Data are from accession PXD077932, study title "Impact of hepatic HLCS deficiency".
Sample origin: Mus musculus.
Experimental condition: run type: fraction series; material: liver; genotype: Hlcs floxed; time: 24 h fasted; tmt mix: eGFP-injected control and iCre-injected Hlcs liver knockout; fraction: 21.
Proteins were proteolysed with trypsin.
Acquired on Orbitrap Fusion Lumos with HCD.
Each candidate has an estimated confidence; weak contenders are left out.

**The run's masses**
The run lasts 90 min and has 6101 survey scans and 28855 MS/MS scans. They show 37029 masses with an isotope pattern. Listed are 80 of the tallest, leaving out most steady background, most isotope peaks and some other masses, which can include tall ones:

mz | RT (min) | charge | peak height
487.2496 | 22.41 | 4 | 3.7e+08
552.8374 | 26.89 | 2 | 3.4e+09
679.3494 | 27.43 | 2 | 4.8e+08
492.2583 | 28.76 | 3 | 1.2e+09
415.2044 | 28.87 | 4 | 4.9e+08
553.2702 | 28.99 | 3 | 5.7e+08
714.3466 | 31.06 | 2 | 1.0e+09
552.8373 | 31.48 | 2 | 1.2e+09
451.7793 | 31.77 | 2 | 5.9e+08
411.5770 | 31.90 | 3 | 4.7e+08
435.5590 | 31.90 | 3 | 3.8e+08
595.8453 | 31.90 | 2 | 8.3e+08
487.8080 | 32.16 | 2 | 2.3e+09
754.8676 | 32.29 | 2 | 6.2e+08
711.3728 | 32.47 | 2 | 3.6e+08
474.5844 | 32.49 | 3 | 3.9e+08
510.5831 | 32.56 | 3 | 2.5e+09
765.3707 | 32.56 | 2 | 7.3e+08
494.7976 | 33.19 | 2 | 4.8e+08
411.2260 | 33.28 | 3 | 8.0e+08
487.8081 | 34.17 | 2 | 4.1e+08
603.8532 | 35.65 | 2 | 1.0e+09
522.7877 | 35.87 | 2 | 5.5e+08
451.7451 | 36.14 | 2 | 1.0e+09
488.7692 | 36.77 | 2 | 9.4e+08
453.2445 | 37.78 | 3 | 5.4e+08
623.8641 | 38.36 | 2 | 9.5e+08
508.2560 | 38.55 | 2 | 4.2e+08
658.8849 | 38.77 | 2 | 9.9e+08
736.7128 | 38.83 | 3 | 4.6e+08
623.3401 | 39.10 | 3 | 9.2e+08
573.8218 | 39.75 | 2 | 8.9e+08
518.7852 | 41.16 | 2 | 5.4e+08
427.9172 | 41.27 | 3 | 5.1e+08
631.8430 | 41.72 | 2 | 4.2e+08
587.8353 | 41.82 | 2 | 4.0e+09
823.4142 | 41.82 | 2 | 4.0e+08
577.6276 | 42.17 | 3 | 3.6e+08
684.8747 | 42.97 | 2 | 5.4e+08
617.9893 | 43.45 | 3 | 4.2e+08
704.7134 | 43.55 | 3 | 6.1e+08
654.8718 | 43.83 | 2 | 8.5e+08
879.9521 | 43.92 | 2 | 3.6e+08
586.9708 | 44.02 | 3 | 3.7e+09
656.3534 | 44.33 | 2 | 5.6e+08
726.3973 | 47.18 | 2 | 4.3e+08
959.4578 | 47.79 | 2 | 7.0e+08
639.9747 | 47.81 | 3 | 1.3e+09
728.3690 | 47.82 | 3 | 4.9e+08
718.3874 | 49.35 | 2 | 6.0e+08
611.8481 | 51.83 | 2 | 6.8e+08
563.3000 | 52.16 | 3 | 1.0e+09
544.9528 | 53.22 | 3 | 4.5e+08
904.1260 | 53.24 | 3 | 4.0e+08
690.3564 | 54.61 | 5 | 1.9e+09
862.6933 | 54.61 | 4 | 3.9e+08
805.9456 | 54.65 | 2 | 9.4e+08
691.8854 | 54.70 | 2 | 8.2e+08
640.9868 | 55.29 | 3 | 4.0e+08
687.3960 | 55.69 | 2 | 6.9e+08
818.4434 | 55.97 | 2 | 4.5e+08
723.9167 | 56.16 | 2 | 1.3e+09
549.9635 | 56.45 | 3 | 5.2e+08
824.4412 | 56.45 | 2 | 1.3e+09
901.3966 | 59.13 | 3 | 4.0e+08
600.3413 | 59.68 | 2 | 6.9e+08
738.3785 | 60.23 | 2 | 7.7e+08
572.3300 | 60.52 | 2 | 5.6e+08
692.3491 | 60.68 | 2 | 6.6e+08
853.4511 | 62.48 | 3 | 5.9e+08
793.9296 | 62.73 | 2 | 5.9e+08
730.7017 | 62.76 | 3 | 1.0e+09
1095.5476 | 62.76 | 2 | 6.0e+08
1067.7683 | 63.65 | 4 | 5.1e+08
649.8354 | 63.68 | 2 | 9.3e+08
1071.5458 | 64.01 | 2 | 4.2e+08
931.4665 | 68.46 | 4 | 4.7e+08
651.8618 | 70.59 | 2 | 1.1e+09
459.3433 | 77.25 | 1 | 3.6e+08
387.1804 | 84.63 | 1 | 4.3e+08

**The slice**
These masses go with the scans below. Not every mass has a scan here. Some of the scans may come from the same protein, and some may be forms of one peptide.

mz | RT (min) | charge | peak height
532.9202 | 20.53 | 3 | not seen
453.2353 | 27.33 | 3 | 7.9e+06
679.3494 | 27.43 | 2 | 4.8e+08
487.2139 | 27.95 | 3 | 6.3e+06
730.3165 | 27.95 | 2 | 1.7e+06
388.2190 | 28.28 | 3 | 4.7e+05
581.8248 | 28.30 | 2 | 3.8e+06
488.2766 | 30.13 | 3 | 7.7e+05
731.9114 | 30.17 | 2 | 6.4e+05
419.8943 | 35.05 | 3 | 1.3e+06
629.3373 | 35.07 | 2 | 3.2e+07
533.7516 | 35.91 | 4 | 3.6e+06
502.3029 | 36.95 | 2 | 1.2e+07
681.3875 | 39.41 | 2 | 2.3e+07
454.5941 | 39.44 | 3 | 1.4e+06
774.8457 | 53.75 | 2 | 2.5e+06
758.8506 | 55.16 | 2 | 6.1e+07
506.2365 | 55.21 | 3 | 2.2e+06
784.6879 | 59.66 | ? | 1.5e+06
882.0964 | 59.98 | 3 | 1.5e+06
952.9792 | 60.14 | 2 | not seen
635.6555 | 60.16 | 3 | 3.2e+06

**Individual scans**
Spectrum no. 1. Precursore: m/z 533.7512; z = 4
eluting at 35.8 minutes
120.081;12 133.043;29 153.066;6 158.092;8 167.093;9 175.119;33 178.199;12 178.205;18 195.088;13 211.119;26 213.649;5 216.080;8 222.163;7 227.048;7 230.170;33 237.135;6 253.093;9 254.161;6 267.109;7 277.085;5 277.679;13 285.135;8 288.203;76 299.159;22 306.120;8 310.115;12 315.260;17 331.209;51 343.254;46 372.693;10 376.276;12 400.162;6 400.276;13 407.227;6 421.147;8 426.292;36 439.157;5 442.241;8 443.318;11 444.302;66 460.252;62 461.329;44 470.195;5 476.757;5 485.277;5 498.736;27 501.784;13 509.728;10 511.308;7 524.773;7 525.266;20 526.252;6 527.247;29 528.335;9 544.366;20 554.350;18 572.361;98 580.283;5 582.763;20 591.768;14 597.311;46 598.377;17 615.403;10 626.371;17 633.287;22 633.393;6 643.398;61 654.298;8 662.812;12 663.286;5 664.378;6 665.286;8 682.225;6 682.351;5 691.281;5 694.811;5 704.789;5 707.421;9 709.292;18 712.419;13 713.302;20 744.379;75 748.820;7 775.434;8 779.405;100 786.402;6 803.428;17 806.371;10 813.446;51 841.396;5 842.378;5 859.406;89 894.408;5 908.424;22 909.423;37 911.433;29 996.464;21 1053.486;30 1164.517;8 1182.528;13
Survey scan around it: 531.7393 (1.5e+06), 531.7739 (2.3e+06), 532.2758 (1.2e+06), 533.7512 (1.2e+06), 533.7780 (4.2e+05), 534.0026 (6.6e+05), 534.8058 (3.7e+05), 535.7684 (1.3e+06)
Putative peptide: (+229.16)-ITQAC(+57.02)M(+15.99)EGHDFHEGVR
Reliability: confident
Protein: 3-hydroxyisobutyryl-CoA hydrolase, mitochondrial (Hibch, Q8QZS1)
Identified fragments: 120.081 F immonium | 133.043 C(cam) immonium | 158.092 y1-NH3 | 167.093 internal GH-CO | 175.119 y1 | 195.088 internal GH | 230.170 whole tag | 253.093 internal HD | 267.109 internal HE | 277.085 internal M(+15.99)E | 285.135 internal FH | 299.159 y5²⁺ | 310.115 internal GHD | 315.260 a1 | 331.209 y3 | 343.254 b1 | 372.693 y6²⁺ | 400.162 internal HDF | 426.292 b2-H2O | 439.157 internal EGHD | 442.241 y4-H2O | 444.302 b2 | 460.252 y4 | 498.736 y8²⁺ | 527.247 y9²⁺ | 544.366 a3 | 554.350 b3-H2O | 572.361 b3 | 580.283 y5-NH3 | 582.763 y10-H2O²⁺ | 591.768 y10²⁺ | 597.311 y5 | 615.403 a4 | 626.371 b4-NH3 | 633.287 y11-CH4SO²⁺ | 643.398 b4 | 665.286 y11²⁺ | 694.811 b10²⁺ | 744.379 y6 | 775.434 a5 | 786.402 b5-NH3 | 803.428 b5 | 841.396 y7-H2O | 842.378 y7-NH3 | 859.406 y7 | 996.464 y8 | 1053.486 y9 | 1164.517 y10-H2O | 1182.528 y10

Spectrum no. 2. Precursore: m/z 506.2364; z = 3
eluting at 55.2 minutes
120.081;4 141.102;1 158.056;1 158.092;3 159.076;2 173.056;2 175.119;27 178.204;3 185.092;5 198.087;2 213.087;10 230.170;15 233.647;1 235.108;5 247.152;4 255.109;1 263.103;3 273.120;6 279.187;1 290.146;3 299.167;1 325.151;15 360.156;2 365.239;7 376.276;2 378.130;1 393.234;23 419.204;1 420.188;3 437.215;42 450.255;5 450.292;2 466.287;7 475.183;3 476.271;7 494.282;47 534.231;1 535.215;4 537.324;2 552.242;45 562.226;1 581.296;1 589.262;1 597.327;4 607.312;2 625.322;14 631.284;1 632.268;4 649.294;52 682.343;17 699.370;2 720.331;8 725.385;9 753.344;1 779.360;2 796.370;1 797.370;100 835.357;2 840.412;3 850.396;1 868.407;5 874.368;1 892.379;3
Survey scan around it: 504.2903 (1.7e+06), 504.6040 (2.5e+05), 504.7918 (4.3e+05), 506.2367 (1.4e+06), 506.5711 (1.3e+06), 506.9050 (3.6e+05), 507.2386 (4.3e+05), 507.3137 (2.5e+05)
Putative peptide: (+229.16)-YTMGDAPDFDR
Reliability: confident
Protein: Glutathione S-transferase Mu 1 (Gstm1, P10649)
Identified fragments: 120.081 F immonium | 158.092 y1-NH3 | 173.056 internal GD | 175.119 y1 | 185.092 internal PD-CO | 213.087 internal PD | 230.170 whole tag | 235.108 internal DF-CO | 263.103 internal DF | 273.120 y2-NH3 | 290.146 y2 | 325.151 y5²⁺ | 360.156 internal PDF | 365.239 a1 | 378.130 internal DFD | 393.234 b1 | 419.204 y3-H2O | 420.188 y3-NH3 | 437.215 y3 | 466.287 a2 | 475.183 internal PDFD | 476.271 b2-H2O | 494.282 b2 | 534.231 y4-H2O | 535.215 y4-NH3 | 552.242 y4 | 597.327 a3 | 607.312 b3-H2O | 625.322 b3 | 631.284 y5-H2O | 632.268 y5-NH3 | 649.294 y5 | 682.343 b4 | 720.331 y6 | 779.360 b5-H2O | 797.370 b5 | 835.357 y7 | 840.412 a6 | 850.396 b6-H2O | 868.407 b6 | 874.368 y8-H2O | 892.379 y8

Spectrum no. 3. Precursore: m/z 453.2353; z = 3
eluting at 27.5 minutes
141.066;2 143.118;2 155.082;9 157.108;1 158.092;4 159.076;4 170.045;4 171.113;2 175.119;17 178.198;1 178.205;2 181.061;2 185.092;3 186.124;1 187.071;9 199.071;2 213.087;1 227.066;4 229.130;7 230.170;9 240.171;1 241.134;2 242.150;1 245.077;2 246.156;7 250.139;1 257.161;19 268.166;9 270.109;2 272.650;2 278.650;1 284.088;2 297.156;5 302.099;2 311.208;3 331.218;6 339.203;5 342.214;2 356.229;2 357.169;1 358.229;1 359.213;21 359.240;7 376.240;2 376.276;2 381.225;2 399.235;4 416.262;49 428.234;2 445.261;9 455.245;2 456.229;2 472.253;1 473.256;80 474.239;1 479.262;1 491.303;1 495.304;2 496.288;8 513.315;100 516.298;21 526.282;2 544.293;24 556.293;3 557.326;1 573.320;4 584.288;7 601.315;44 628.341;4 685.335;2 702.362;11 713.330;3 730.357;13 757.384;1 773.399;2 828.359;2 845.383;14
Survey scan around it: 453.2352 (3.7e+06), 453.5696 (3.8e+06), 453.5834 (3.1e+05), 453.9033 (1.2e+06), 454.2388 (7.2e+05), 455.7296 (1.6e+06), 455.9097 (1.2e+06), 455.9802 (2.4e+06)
Putative peptide: (+229.16)-ENAGEDPGLAR
Reliability: confident
Protein: Dermcidin (DCD, P81605, Homo sapiens), a common contaminant
Identified fragments: 143.118 internal GL-CO | 155.082 internal PG | 157.108 y1-H2O | 158.092 y1-NH3 | 159.076 internal GE-CO | 171.113 internal GL | 175.119 y1 | 185.092 internal DP-CO | 187.071 internal GE | 213.087 internal DP | 227.066 internal ED-H2O | 229.130 y2-NH3 | 230.170 whole tag | 242.150 internal GLA | 245.077 internal ED | 246.156 y2 | 257.161 y5²⁺ | 268.166 internal PGL | 270.109 internal DPG | 284.088 internal GED-H2O | 302.099 internal GED | 331.218 a1 | 339.203 internal PGLA | 342.214 y3-NH3 | 359.213 b1 | 359.240 y3 | 399.235 y4-NH3 | 416.262 y4 | 445.261 a2 | 455.245 b2-H2O | 456.229 b2-NH3 | 473.256 b2 | 496.288 y5-NH3 | 513.315 y5 | 516.298 a3 | 526.282 b3-H2O | 544.293 b3 | 573.320 a4 | 584.288 b4-NH3 | 601.315 b4 | 628.341 y6 | 702.362 a5 | 713.330 b5-NH3 | 730.357 b5 | 757.384 y7 | 828.359 b6-NH3 | 845.383 b6

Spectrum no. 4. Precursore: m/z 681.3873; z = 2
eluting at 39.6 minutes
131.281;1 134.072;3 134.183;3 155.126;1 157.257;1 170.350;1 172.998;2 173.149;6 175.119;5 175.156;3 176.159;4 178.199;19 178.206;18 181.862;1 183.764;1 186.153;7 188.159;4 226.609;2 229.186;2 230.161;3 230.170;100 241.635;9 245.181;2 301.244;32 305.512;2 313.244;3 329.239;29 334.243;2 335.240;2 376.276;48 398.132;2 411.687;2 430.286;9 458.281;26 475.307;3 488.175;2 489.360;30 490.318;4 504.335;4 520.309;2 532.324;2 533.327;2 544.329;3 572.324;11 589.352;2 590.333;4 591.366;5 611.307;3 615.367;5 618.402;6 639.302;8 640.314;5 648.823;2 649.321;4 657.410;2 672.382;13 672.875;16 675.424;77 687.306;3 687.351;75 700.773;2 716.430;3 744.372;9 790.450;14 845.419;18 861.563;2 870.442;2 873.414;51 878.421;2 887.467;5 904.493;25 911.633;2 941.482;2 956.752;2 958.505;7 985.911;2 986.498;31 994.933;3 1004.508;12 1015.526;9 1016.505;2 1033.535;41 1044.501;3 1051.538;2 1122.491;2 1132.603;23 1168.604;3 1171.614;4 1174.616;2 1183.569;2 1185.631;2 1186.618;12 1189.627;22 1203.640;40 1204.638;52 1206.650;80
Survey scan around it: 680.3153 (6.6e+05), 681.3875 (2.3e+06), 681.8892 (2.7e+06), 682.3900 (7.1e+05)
Putative peptide: (+229.16)-VENDGELK(+229.16)
Reliability: confident
Protein: Solute carrier organic anion transporter family member 1A1 (Slco1a1, Q9QXZ6) (or a close relative)
Identified fragments: 230.170 whole tag | 301.244 a1 | 329.239 b1 | 376.276 y1 | 430.286 a2 | 458.281 b2 | 489.360 y2 | 544.329 a3 | 572.324 b3 | 618.402 y3 | 657.410 y4-H2O | 672.382 prec-H2O²⁺ | 672.875 prec-NH3²⁺ | 675.424 y4 | 687.351 b4 | 744.372 b5 | 790.450 y5 | 845.419 a6 | 873.414 b6 | 887.467 y6-NH3 | 904.493 y6 | 958.505 a7 | 986.498 b7 | 1015.526 y7-H2O | 1016.505 y7-NH3 | 1033.535 y7

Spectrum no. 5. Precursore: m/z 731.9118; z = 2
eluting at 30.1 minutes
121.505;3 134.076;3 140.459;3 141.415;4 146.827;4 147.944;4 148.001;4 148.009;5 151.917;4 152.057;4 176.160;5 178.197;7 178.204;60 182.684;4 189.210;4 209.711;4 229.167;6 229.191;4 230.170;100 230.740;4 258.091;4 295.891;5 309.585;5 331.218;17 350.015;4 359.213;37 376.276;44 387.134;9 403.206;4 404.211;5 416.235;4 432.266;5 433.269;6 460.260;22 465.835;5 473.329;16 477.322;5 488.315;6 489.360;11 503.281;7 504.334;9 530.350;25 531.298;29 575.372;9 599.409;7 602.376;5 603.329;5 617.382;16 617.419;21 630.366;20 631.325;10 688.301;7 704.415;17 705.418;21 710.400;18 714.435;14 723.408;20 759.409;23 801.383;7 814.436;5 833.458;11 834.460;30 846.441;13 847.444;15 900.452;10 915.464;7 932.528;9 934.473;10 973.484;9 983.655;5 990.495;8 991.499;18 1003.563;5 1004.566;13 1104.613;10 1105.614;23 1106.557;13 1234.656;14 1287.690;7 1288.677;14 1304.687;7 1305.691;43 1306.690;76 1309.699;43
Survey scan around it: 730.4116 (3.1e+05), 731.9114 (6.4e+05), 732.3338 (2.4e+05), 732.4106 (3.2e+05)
Putative peptide: (+229.16)-ETAVESSGPK(+229.16)
Reliability: confident
Protein: Spectrin alpha chain, erythrocytic 1 (Spta1, P08032)
Identified fragments: 230.170 whole tag | 331.218 a1 | 359.213 b1 | 376.276 y1 | 432.266 a2 | 460.260 b2 | 473.329 y2 | 530.350 y3 | 531.298 b3 | 602.376 a4 | 617.382 y4 | 630.366 b4 | 704.415 y5 | 759.409 b5 | 833.458 y6 | 846.441 b6 | 915.464 b7-H2O | 932.528 y7 | 990.495 b8 | 1003.563 y8 | 1104.613 y9

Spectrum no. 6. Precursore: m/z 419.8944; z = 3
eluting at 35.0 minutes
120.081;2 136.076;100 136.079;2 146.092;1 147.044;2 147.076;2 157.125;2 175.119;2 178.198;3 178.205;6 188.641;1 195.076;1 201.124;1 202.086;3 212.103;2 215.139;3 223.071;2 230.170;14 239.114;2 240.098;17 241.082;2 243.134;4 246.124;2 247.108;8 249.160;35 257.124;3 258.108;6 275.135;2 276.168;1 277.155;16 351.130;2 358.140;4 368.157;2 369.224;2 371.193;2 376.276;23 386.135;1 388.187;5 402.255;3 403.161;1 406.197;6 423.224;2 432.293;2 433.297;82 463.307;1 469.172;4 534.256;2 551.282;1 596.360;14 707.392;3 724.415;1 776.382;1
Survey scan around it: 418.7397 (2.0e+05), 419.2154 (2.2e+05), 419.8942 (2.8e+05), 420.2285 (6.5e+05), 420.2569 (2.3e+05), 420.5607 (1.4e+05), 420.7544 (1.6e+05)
Putative peptide: YLEQQYGK(+229.16)
Reliability: confident
Protein: Solute carrier organic anion transporter family member 1A1 (Slco1a1, Q9QXZ6) (or a close relative)
Identified fragments: 136.076 Y immonium | 188.641 y1²⁺ | 215.139 internal LE-CO | 230.170 whole tag | 240.098 internal EQ-H2O | 243.134 internal LE | 249.160 a2 | 257.124 internal QQ | 258.108 internal EQ | 277.155 b2 | 371.193 internal LEQ | 376.276 y1 | 388.187 b3-H2O | 406.197 b3 | 433.297 y2 | 534.256 b4 | 596.360 y3 | 707.392 y4-NH3 | 724.415 y4

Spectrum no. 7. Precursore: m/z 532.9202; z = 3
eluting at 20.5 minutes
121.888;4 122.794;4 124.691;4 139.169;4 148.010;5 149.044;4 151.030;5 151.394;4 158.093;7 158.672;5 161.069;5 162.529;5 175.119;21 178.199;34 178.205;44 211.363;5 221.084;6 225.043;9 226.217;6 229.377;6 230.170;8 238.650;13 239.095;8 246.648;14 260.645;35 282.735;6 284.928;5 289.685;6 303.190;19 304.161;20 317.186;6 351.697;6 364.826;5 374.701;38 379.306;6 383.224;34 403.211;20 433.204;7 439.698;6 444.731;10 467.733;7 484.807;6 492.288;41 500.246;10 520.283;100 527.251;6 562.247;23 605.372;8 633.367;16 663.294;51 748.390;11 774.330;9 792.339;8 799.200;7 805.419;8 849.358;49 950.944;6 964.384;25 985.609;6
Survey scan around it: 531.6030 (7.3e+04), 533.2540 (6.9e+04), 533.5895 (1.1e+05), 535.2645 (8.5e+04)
Putative peptide: (+229.16)-H(+15.99)HLDGETEEER
Reliability: leaning
Protein: Glutathione S-transferase Mu 1 (Gstm1, P10649), if the peptide is right
Identified fragments: 158.093 y1-NH3 | 175.119 y1 | 230.170 whole tag | 260.645 b2²⁺ | 304.161 y2 | 317.186 b3²⁺ | 374.701 b4²⁺ | 383.224 b1 | 403.211 b5²⁺ | 433.204 y3 | 467.733 b6²⁺ | 492.288 a2 | 520.283 b2 | 562.247 y4 | 605.372 a3 | 633.367 b3 | 663.294 y5 | 748.390 b4 | 774.330 y6-H2O | 792.339 y6 | 805.419 b5 | 849.358 y7 | 964.384 y8

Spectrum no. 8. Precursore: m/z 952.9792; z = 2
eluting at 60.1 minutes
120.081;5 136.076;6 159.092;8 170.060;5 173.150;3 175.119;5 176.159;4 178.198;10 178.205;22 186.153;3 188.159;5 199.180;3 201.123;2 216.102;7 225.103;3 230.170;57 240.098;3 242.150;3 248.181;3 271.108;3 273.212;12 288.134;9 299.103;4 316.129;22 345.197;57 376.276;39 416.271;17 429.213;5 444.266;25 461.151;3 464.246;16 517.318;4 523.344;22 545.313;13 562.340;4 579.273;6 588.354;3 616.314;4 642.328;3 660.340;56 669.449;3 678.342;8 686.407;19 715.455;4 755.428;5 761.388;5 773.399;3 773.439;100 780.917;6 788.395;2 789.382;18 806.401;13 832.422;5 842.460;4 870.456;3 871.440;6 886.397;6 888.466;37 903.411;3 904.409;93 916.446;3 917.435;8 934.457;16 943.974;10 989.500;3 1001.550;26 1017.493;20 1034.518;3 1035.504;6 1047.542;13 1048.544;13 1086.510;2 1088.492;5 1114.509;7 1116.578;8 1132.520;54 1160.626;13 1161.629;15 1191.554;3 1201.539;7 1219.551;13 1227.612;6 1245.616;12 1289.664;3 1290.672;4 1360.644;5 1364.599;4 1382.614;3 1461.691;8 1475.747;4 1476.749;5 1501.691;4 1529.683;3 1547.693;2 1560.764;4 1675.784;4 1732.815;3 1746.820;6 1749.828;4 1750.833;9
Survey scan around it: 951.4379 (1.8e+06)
Putative peptide: (+229.16)-DVTDEDLN(+0.98)SYFK(+229.16)
Reliability: confident
Protein: 3-hydroxyisobutyryl-CoA hydrolase, mitochondrial (Hibch, Q8QZS1)
Identified fragments: 120.081 F immonium | 136.076 Y immonium | 201.123 internal VT | 230.170 whole tag | 345.197 b1 | 376.276 y1 | 416.271 a2 | 444.266 b2 | 461.151 internal TDED | 517.318 a3 | 523.344 y2 | 545.313 b3 | 642.328 b4-H2O | 660.340 b4 | 686.407 y3 | 755.428 y4-H2O | 761.388 a5 | 773.439 y4 | 789.382 b5 | 870.456 y5-H2O | 871.440 y5-NH3 | 886.397 b6-H2O | 888.466 y5 | 904.409 b6 | 943.974 prec-H2O²⁺ | 989.500 a7 | 1001.550 y6 | 1017.493 b7 | 1114.509 b8-H2O | 1116.578 y7 | 1132.520 b8 | 1191.554 a9 | 1201.539 b9-H2O | 1219.551 b9 | 1227.612 y8-H2O | 1245.616 y8 | 1360.644 y9 | 1364.599 b10-H2O | 1382.614 b10 | 1461.691 y10 | 1501.691 a11 | 1529.683 b11 | 1560.764 y11

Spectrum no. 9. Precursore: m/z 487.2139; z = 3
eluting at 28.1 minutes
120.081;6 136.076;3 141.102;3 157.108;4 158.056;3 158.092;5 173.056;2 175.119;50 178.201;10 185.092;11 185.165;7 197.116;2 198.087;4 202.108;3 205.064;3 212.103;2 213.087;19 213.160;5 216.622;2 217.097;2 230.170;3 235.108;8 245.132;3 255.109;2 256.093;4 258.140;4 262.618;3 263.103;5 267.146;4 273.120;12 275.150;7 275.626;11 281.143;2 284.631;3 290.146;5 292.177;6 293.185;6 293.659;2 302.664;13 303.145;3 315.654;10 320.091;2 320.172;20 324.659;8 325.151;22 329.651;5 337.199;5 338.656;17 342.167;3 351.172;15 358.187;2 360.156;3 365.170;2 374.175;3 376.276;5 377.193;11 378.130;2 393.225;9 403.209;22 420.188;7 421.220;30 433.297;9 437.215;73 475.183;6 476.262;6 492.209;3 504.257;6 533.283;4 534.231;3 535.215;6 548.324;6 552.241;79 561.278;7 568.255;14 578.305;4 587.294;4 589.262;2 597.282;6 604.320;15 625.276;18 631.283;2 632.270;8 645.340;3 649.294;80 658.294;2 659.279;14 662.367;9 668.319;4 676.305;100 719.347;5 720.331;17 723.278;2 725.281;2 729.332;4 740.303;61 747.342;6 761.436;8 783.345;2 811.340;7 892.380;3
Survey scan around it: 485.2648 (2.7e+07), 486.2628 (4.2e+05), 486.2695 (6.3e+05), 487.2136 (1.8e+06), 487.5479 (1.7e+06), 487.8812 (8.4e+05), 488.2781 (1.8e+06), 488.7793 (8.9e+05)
Against scan 2, the neutral mass is about 57.07 Da lighter. Shared peaks include that scan's y1, y2, y3, y4, y5, y5²⁺, y6 and y8. Shifted by that mass: that scan's b3 to 568.255 (b4 here), b4 to 625.276 (b5 here), b5 to 740.303 (b6 here), b6 to 811.340 (b7 here).
Putative peptide: RYTM(+15.99)GDAPDFDR
Reliability: confident
Protein: Glutathione S-transferase Mu 1 (Gstm1, P10649)
Identified fragments: 120.081 F immonium | 136.076 Y immonium | 157.108 y1-H2O | 158.092 y1-NH3 | 173.056 internal GD | 175.119 y1 | 185.092 internal PD-CO | 202.108 b3-H2O²⁺ | 205.064 internal M(+15.99)G | 213.087 internal PD | 235.108 internal DF-CO | 263.103 internal DF | 273.120 y2-NH3 | 275.626 b4-H2O²⁺ | 284.631 b4²⁺ | 290.146 y2 | 292.177 a2 | 303.145 b2-NH3 | 320.091 internal M(+15.99)GD | 320.172 b2 | 325.151 y5²⁺ | 360.156 internal PDF | 378.130 internal DFD | 393.225 a3 | 403.209 b3-H2O | 420.188 y3-NH3 | 421.220 b3 | 437.215 y3 | 475.183 internal PDFD | 504.257 b4-CH4SO | 534.231 y4-H2O | 535.215 y4-NH3 | 552.241 y4 | 561.278 b5-CH4SO | 568.255 b4 | 597.282 a5 | 625.276 b5 | 631.283 y5-H2O | 632.270 y5-NH3 | 649.294 y5 | 676.305 b6-CH4SO | 720.331 y6 | 723.278 b6-NH3 | 740.303 b6 | 747.342 b7-CH4SO | 783.345 a7 | 811.340 b7 | 892.380 y8

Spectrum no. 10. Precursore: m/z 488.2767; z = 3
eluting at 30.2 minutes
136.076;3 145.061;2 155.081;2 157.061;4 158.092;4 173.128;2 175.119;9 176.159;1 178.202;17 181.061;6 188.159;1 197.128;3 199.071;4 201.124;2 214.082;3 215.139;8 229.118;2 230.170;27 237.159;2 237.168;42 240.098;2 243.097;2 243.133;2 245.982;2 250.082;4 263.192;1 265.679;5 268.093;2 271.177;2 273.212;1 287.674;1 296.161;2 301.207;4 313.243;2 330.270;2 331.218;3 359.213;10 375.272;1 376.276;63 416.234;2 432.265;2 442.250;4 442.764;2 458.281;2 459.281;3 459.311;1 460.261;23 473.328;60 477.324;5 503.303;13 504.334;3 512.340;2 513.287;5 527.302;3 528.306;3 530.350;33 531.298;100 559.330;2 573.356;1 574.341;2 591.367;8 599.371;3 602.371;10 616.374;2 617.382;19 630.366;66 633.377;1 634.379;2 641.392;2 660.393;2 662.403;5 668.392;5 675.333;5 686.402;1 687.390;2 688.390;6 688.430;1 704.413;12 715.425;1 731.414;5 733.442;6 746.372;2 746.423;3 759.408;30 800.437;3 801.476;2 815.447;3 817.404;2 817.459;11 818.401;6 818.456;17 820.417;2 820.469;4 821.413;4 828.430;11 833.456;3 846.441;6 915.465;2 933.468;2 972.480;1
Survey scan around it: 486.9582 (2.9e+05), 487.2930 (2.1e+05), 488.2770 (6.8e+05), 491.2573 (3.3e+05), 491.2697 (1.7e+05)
The same neutral mass as scan 5, at another charge and at about the same time. Recurring here: that scan's b5, b6, y1, y2, y3, y4, y5 and y6.
Putative peptide: (+229.16)-ETAVESSGPK(+229.16)
Reliability: confident
Protein: Spectrin alpha chain, erythrocytic 1 (Spta1, P08032)
Identified fragments: 145.061 internal SG | 155.081 internal GP | 201.124 internal VE-CO | 229.118 internal VE | 230.170 whole tag | 237.168 y2²⁺ | 265.679 y3²⁺ | 331.218 a1 | 359.213 b1 | 376.276 y1 | 432.265 a2 | 442.250 b2-H2O | 460.261 b2 | 473.328 y2 | 503.303 a3 | 512.340 y3-H2O | 513.287 b3-H2O | 530.350 y3 | 531.298 b3 | 599.371 y4-H2O | 602.371 a4 | 617.382 y4 | 630.366 b4 | 686.402 y5-H2O | 687.390 y5-NH3 | 704.413 y5 | 731.414 a5 | 759.408 b5 | 815.447 y6-H2O | 828.430 b6-H2O | 833.456 y6 | 846.441 b6 | 915.465 b7-H2O | 933.468 b7 | 972.480 b8-H2O

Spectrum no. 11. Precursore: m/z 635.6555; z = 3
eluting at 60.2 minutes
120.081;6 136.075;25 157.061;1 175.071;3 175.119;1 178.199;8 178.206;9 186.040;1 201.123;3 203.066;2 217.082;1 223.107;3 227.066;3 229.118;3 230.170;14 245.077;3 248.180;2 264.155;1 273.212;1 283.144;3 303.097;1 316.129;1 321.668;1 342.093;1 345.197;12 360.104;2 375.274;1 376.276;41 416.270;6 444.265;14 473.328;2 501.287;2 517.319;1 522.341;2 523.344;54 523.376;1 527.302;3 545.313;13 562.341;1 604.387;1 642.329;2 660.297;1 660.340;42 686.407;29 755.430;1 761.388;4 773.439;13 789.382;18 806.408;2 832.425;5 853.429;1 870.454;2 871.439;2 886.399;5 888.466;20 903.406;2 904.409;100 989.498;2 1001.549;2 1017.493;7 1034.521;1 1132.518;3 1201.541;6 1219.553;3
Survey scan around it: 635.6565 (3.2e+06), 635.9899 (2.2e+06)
Same neutral mass as scan 8, in a different charge state and at about the same time. The peaks in common include scan 8's b8, b9, y1, y2, y3, y4, y5 and y6.
Putative peptide: (+229.16)-DVTDEDLN(+0.98)SYFK(+229.16)
Reliability: confident
Protein: 3-hydroxyisobutyryl-CoA hydrolase, mitochondrial (Hibch, Q8QZS1)
Identified fragments: 120.081 F immonium | 136.075 Y immonium | 175.071 internal N(+0.98)S-CO | 201.123 internal VT | 203.066 internal N(+0.98)S | 217.082 internal TD | 227.066 internal DE-H2O | 229.118 internal DL | 230.170 whole tag | 245.077 internal DE | 342.093 internal DED-H2O | 345.197 b1 | 360.104 internal DED | 376.276 y1 | 416.270 a2 | 444.265 b2 | 517.319 a3 | 523.344 y2 | 527.302 b3-H2O | 545.313 b3 | 642.329 b4-H2O | 660.340 b4 | 686.407 y3 | 755.430 y4-H2O | 761.388 a5 | 773.439 y4 | 789.382 b5 | 870.454 y5-H2O | 871.439 y5-NH3 | 886.399 b6-H2O | 888.466 y5 | 904.409 b6 | 989.498 a7 | 1001.549 y6 | 1017.493 b7 | 1132.518 b8 | 1201.541 b9-H2O | 1219.553 b9

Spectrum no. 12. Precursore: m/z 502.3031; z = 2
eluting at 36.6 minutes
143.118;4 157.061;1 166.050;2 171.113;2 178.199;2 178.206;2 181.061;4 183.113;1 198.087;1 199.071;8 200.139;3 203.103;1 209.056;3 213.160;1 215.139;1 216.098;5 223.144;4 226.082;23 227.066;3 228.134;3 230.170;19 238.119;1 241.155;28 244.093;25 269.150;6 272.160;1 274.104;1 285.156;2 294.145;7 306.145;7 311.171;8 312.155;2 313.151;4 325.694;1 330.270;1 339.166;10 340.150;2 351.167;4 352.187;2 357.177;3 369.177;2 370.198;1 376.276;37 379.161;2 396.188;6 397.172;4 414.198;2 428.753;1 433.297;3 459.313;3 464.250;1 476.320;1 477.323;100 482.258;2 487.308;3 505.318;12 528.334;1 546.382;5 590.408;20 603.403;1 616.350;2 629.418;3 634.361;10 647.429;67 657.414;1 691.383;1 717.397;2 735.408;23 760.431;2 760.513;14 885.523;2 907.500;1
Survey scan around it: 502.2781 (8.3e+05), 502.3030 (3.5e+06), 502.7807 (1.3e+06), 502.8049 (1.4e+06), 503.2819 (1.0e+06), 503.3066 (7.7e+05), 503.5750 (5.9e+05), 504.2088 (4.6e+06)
Putative peptide: ENLGITK(+229.16)
Reliability: confident
Protein: Solute carrier organic anion transporter family member 1A1 (Slco1a1, Q9QXZ6)
Identified fragments: 143.118 internal LG-CO | 171.113 internal LG | 200.139 internal NL-CO | 215.139 internal IT | 216.098 a2 | 226.082 b2-H2O | 227.066 b2-NH3 | 228.134 internal NL | 230.170 whole tag | 244.093 b2 | 272.160 internal GIT | 285.156 internal NLG | 339.166 b3-H2O | 340.150 b3-NH3 | 357.177 b3 | 376.276 y1 | 396.188 b4-H2O | 397.172 b4-NH3 | 414.198 b4 | 459.313 y2-H2O | 477.323 y2 | 590.408 y3 | 629.418 y4-H2O | 647.429 y4 | 760.513 y5

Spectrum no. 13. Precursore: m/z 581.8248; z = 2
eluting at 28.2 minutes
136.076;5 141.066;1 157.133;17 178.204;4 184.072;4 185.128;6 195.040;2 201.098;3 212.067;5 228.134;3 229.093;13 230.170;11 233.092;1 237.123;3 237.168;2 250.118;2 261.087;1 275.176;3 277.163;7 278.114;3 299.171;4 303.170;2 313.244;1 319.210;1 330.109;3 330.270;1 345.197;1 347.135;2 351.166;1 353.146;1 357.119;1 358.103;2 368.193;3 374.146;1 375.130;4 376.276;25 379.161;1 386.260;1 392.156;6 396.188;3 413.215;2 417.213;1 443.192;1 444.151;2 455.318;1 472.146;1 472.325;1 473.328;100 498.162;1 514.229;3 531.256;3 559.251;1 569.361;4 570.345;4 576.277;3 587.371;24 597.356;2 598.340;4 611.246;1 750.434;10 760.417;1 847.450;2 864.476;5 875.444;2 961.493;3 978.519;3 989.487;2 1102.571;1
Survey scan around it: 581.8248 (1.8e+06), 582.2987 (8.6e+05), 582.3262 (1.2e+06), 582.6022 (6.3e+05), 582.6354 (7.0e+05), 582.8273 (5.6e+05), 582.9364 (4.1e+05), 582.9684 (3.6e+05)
Putative peptide: AINNYNPK(+229.16)
Reliability: confident
Protein: Isoform 3 of YTH domain-containing family protein 3 (Ythdf3, Q8BYK6-3) (or a close relative)
Identified fragments: 136.076 Y immonium | 157.133 a2 | 185.128 b2 | 201.098 internal NN-CO | 228.134 internal IN | 229.093 internal NN | 230.170 whole tag | 250.118 internal NY-CO | 278.114 internal NY | 299.171 b3 | 376.276 y1 | 392.156 internal NNY | 396.188 b4-NH3 | 413.215 b4 | 455.318 y2-H2O | 473.328 y2 | 559.251 b5-NH3 | 569.361 y3-H2O | 570.345 y3-NH3 | 576.277 b5 | 587.371 y3 | 750.434 y4 | 847.450 y5-NH3 | 864.476 y5 | 961.493 y6-NH3 | 978.519 y6

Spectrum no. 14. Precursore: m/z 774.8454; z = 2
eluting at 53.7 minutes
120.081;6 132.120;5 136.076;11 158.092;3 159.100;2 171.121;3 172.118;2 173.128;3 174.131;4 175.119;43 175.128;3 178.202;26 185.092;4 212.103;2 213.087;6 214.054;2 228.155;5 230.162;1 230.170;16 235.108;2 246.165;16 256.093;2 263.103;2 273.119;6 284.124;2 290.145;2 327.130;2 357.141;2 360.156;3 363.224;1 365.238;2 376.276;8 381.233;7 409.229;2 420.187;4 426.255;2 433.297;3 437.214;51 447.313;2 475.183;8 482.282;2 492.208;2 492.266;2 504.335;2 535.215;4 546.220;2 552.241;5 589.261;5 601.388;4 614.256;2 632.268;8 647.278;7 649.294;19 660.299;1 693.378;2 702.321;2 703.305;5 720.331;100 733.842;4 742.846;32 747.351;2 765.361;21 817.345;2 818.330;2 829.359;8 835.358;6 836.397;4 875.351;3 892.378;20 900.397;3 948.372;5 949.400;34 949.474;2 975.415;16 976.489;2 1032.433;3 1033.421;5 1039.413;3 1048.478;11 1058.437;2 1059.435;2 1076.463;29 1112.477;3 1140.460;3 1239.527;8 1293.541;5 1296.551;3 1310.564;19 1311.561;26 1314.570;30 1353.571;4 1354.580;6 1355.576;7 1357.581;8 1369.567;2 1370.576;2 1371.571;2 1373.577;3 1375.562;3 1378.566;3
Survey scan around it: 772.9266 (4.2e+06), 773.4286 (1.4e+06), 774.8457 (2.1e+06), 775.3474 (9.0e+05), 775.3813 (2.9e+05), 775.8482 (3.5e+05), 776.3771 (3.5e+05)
Against scan 2, this peptide measures about 31.99 Da heavier. The peaks in common include scan 2's y1, y2, y3, y4, y5, y6, y7 and y8. Shifted by that mass: that scan's b5 to 829.359, b6 to 900.397.
Putative peptide: (+229.16)-YTM(+31.99)GDAPDFDR
Reliability: fairly confident
Protein: Glutathione S-transferase Mu 1 (Gstm1, P10649)
Identified fragments: 120.081 F immonium | 136.076 Y immonium | 158.092 y1-NH3 | 175.119 y1 | 230.170 whole tag | 273.119 y2-NH3 | 284.124 internal DAP | 290.145 y2 | 360.156 internal PDF | 365.238 a1 | 420.187 y3-NH3 | 437.214 y3 | 475.183 internal PDFD | 535.215 y4-NH3 | 552.241 y4 | 632.268 y5-NH3 | 649.294 y5 | 702.321 y6-H2O | 703.305 y6-NH3 | 720.331 y6 | 817.345 y7-H2O | 818.330 y7-NH3 | 829.359 b5 | 835.358 y7 | 875.351 y8-NH3 | 892.378 y8 | 900.397 b6 | 1112.477 b8

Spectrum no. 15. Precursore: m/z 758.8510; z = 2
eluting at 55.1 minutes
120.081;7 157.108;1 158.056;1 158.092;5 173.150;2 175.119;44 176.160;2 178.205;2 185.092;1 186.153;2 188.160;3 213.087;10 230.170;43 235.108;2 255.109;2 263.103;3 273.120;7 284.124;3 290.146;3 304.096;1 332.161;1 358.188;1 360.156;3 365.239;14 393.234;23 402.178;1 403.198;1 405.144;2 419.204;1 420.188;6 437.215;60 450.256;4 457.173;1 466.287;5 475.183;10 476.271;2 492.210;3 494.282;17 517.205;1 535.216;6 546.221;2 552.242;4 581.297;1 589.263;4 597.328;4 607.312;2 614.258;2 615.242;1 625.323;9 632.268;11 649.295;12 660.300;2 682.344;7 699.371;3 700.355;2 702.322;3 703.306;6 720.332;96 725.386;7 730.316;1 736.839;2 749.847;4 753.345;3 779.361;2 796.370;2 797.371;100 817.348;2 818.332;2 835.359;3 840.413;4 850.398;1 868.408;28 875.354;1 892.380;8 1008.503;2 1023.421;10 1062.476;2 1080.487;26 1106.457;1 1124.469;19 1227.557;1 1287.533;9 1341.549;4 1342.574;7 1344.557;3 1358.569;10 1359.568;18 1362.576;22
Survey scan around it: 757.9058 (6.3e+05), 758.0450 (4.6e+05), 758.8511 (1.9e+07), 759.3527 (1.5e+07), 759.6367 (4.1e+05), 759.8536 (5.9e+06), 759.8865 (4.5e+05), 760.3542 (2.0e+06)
The same neutral mass as scan 2, at another charge and at about the same time. Recurring here: that scan's y1, y2, y3, y4, y5, y6, y7 and y8.
Putative peptide: (+229.16)-YTMGDAPDFDR
Reliability: confident
Protein: Glutathione S-transferase Mu 1 (Gstm1, P10649)
Identified fragments: 120.081 F immonium | 157.108 y1-H2O | 158.092 y1-NH3 | 175.119 y1 | 185.092 internal PD-CO | 213.087 internal PD | 230.170 whole tag | 235.108 internal DF-CO | 263.103 internal DF | 273.120 y2-NH3 | 284.124 internal DAP | 290.146 y2 | 304.096 internal MGD | 360.156 internal PDF | 365.239 a1 | 393.234 b1 | 405.144 internal TMGD | 419.204 y3-H2O | 420.188 y3-NH3 | 437.215 y3 | 466.287 a2 | 475.183 internal PDFD | 476.271 b2-H2O | 494.282 b2 | 535.216 y4-NH3 | 552.242 y4 | 597.328 a3 | 607.312 b3-H2O | 625.323 b3 | 632.268 y5-NH3 | 649.295 y5 | 682.344 b4 | 702.322 y6-H2O | 703.306 y6-NH3 | 720.332 y6 | 749.847 prec-H2O²⁺ | 779.361 b5-H2O | 797.371 b5 | 817.348 y7-H2O | 818.332 y7-NH3 | 835.359 y7 | 840.413 a6 | 850.398 b6-H2O | 868.408 b6 | 875.354 y8-NH3 | 892.380 y8 | 1023.421 y9 | 1062.476 b8-H2O | 1080.487 b8 | 1106.457 y10-H2O | 1124.469 y10 | 1227.557 b9 | 1342.574 b10

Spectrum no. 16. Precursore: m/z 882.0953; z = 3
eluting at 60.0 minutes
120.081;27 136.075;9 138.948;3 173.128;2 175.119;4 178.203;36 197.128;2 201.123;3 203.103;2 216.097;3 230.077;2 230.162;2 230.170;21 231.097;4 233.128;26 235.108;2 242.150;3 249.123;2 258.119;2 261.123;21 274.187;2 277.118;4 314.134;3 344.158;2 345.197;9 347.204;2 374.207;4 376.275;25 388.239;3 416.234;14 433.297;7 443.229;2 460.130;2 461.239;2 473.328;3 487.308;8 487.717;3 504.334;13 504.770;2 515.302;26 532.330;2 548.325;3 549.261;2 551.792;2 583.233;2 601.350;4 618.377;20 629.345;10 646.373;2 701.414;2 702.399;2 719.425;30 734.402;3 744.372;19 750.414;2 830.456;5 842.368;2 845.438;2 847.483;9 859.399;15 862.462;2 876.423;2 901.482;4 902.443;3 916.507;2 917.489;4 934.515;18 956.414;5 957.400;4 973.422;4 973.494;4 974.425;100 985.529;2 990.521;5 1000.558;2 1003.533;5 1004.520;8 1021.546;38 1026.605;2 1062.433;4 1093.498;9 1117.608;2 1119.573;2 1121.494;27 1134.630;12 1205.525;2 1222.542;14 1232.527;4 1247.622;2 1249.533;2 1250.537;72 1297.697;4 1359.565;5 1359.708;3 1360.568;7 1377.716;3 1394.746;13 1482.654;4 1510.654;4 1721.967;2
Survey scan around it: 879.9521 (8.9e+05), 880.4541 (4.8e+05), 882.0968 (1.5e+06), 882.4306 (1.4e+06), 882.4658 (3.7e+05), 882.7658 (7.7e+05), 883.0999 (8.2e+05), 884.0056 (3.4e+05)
Putative peptide: (+229.16)-DAVNDDDFEPYLSSQTNQK(+229.16)
Reliability: confident
Protein: Isoform 3 of YTH domain-containing family protein 3 (Ythdf3, Q8BYK6-3)
Identified fragments: 120.081 F immonium | 136.075 Y immonium | 173.128 internal LS-CO | 201.123 internal LS | 216.097 internal SQ | 230.077 internal ND | 230.170 whole tag | 233.128 internal PY-CO | 249.123 internal FE-CO | 261.123 internal PY | 277.118 internal FE | 344.158 internal QTN | 345.197 b1 | 374.207 internal PYL | 376.275 y1 | 388.239 a2 | 416.234 b2 | 460.130 internal NDDD | 461.239 internal PYLS | 487.308 a3 | 504.334 y2 | 515.302 b3 | 601.350 y3-NH3 | 618.377 y3 | 629.345 b4 | 701.414 y4-H2O | 702.399 y4-NH3 | 719.425 y4 | 744.372 b5 | 830.456 y5-NH3 | 842.368 b6-NH3 | 847.483 y5 | 859.399 b6 | 876.423 prec-NH3³⁺ | 916.507 y6-H2O | 917.489 y6-NH3 | 934.515 y6 | 956.414 b7-H2O | 957.400 b7-NH3 | 974.425 b7 | 1003.533 y7-H2O | 1004.520 y7-NH3 | 1021.546 y7 | 1093.498 a8 | 1117.608 y8-NH3 | 1121.494 b8 | 1134.630 y8 | 1222.542 a9 | 1232.527 b9-H2O | 1250.537 b9 | 1297.697 y9 | 1377.716 y10-NH3 | 1394.746 y10 | 1482.654 a11 | 1510.654 b11

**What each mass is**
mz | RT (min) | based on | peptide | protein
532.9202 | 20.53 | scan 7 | (+229.16)-H(+15.99)HLDGETEEER (uncertain) | Gstm1, if the peptide is right
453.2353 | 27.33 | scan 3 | (+229.16)-ENAGEDPGLAR | DCD of Homo sapiens, a contaminant
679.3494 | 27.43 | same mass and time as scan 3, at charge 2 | (+229.16)-ENAGEDPGLAR | DCD of Homo sapiens, a contaminant
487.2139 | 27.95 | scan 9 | RYTM(+15.99)GDAPDFDR | Gstm1
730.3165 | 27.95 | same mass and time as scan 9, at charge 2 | RYTM(+15.99)GDAPDFDR | Gstm1
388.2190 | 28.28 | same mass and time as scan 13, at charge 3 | AINNYNPK(+229.16) | Ythdf3 (or a close relative)
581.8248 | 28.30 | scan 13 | AINNYNPK(+229.16) | Ythdf3 (or a close relative)
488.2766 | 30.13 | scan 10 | (+229.16)-ETAVESSGPK(+229.16) | Spta1
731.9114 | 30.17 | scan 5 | (+229.16)-ETAVESSGPK(+229.16) | Spta1
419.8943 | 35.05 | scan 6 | YLEQQYGK(+229.16) | Slco1a1 (or a close relative)
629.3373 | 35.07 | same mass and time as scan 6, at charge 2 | YLEQQYGK(+229.16) | Slco1a1 (or a close relative)
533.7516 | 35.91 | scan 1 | (+229.16)-ITQAC(+57.02)M(+15.99)EGHDFHEGVR | Hibch
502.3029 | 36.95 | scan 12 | ENLGITK(+229.16) | Slco1a1
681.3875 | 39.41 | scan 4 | (+229.16)-VENDGELK(+229.16) | Slco1a1 (or a close relative)
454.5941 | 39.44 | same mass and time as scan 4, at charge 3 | (+229.16)-VENDGELK(+229.16) | Slco1a1 (or a close relative)
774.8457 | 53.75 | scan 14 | (+229.16)-YTM(+31.99)GDAPDFDR | Gstm1
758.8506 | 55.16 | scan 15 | (+229.16)-YTMGDAPDFDR | Gstm1
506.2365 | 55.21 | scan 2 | (+229.16)-YTMGDAPDFDR | Gstm1
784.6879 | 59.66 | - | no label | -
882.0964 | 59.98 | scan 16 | (+229.16)-DAVNDDDFEPYLSSQTNQK(+229.16) | Ythdf3
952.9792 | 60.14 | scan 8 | (+229.16)-DVTDEDLN(+0.98)SYFK(+229.16) | Hibch
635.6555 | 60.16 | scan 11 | (+229.16)-DVTDEDLN(+0.98)SYFK(+229.16) | Hibch

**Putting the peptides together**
- Scans 1, 8 and 11: 2 peptides of 3-hydroxyisobutyryl-CoA hydrolase, mitochondrial (Hibch, Q8QZS1). These scans cover residues 331-346 and 365-376 of its 385 residues.
- Scans 2, 9, 14 and 15: 2 peptides of Glutathione S-transferase Mu 1 (Gstm1, P10649). These scans cover residues 32-43 of its 218 residues. Scan 7 may belong here too.
- Scans 4, 6 and 12: 3 peptides of Solute carrier organic anion transporter family member 1A1 (Slco1a1, Q9QXZ6). These scans cover residues 297-303, 342-349 and 660-667 of its 670 residues. 2 of the peptides could also come from a close relative.
- Scans 13 and 16: 2 peptides of Isoform 3 of YTH domain-containing family protein 3 (Ythdf3, Q8BYK6-3). These scans cover residues 28-46 and 411-418 of its 596 residues. 1 of the peptides could also come from a close relative.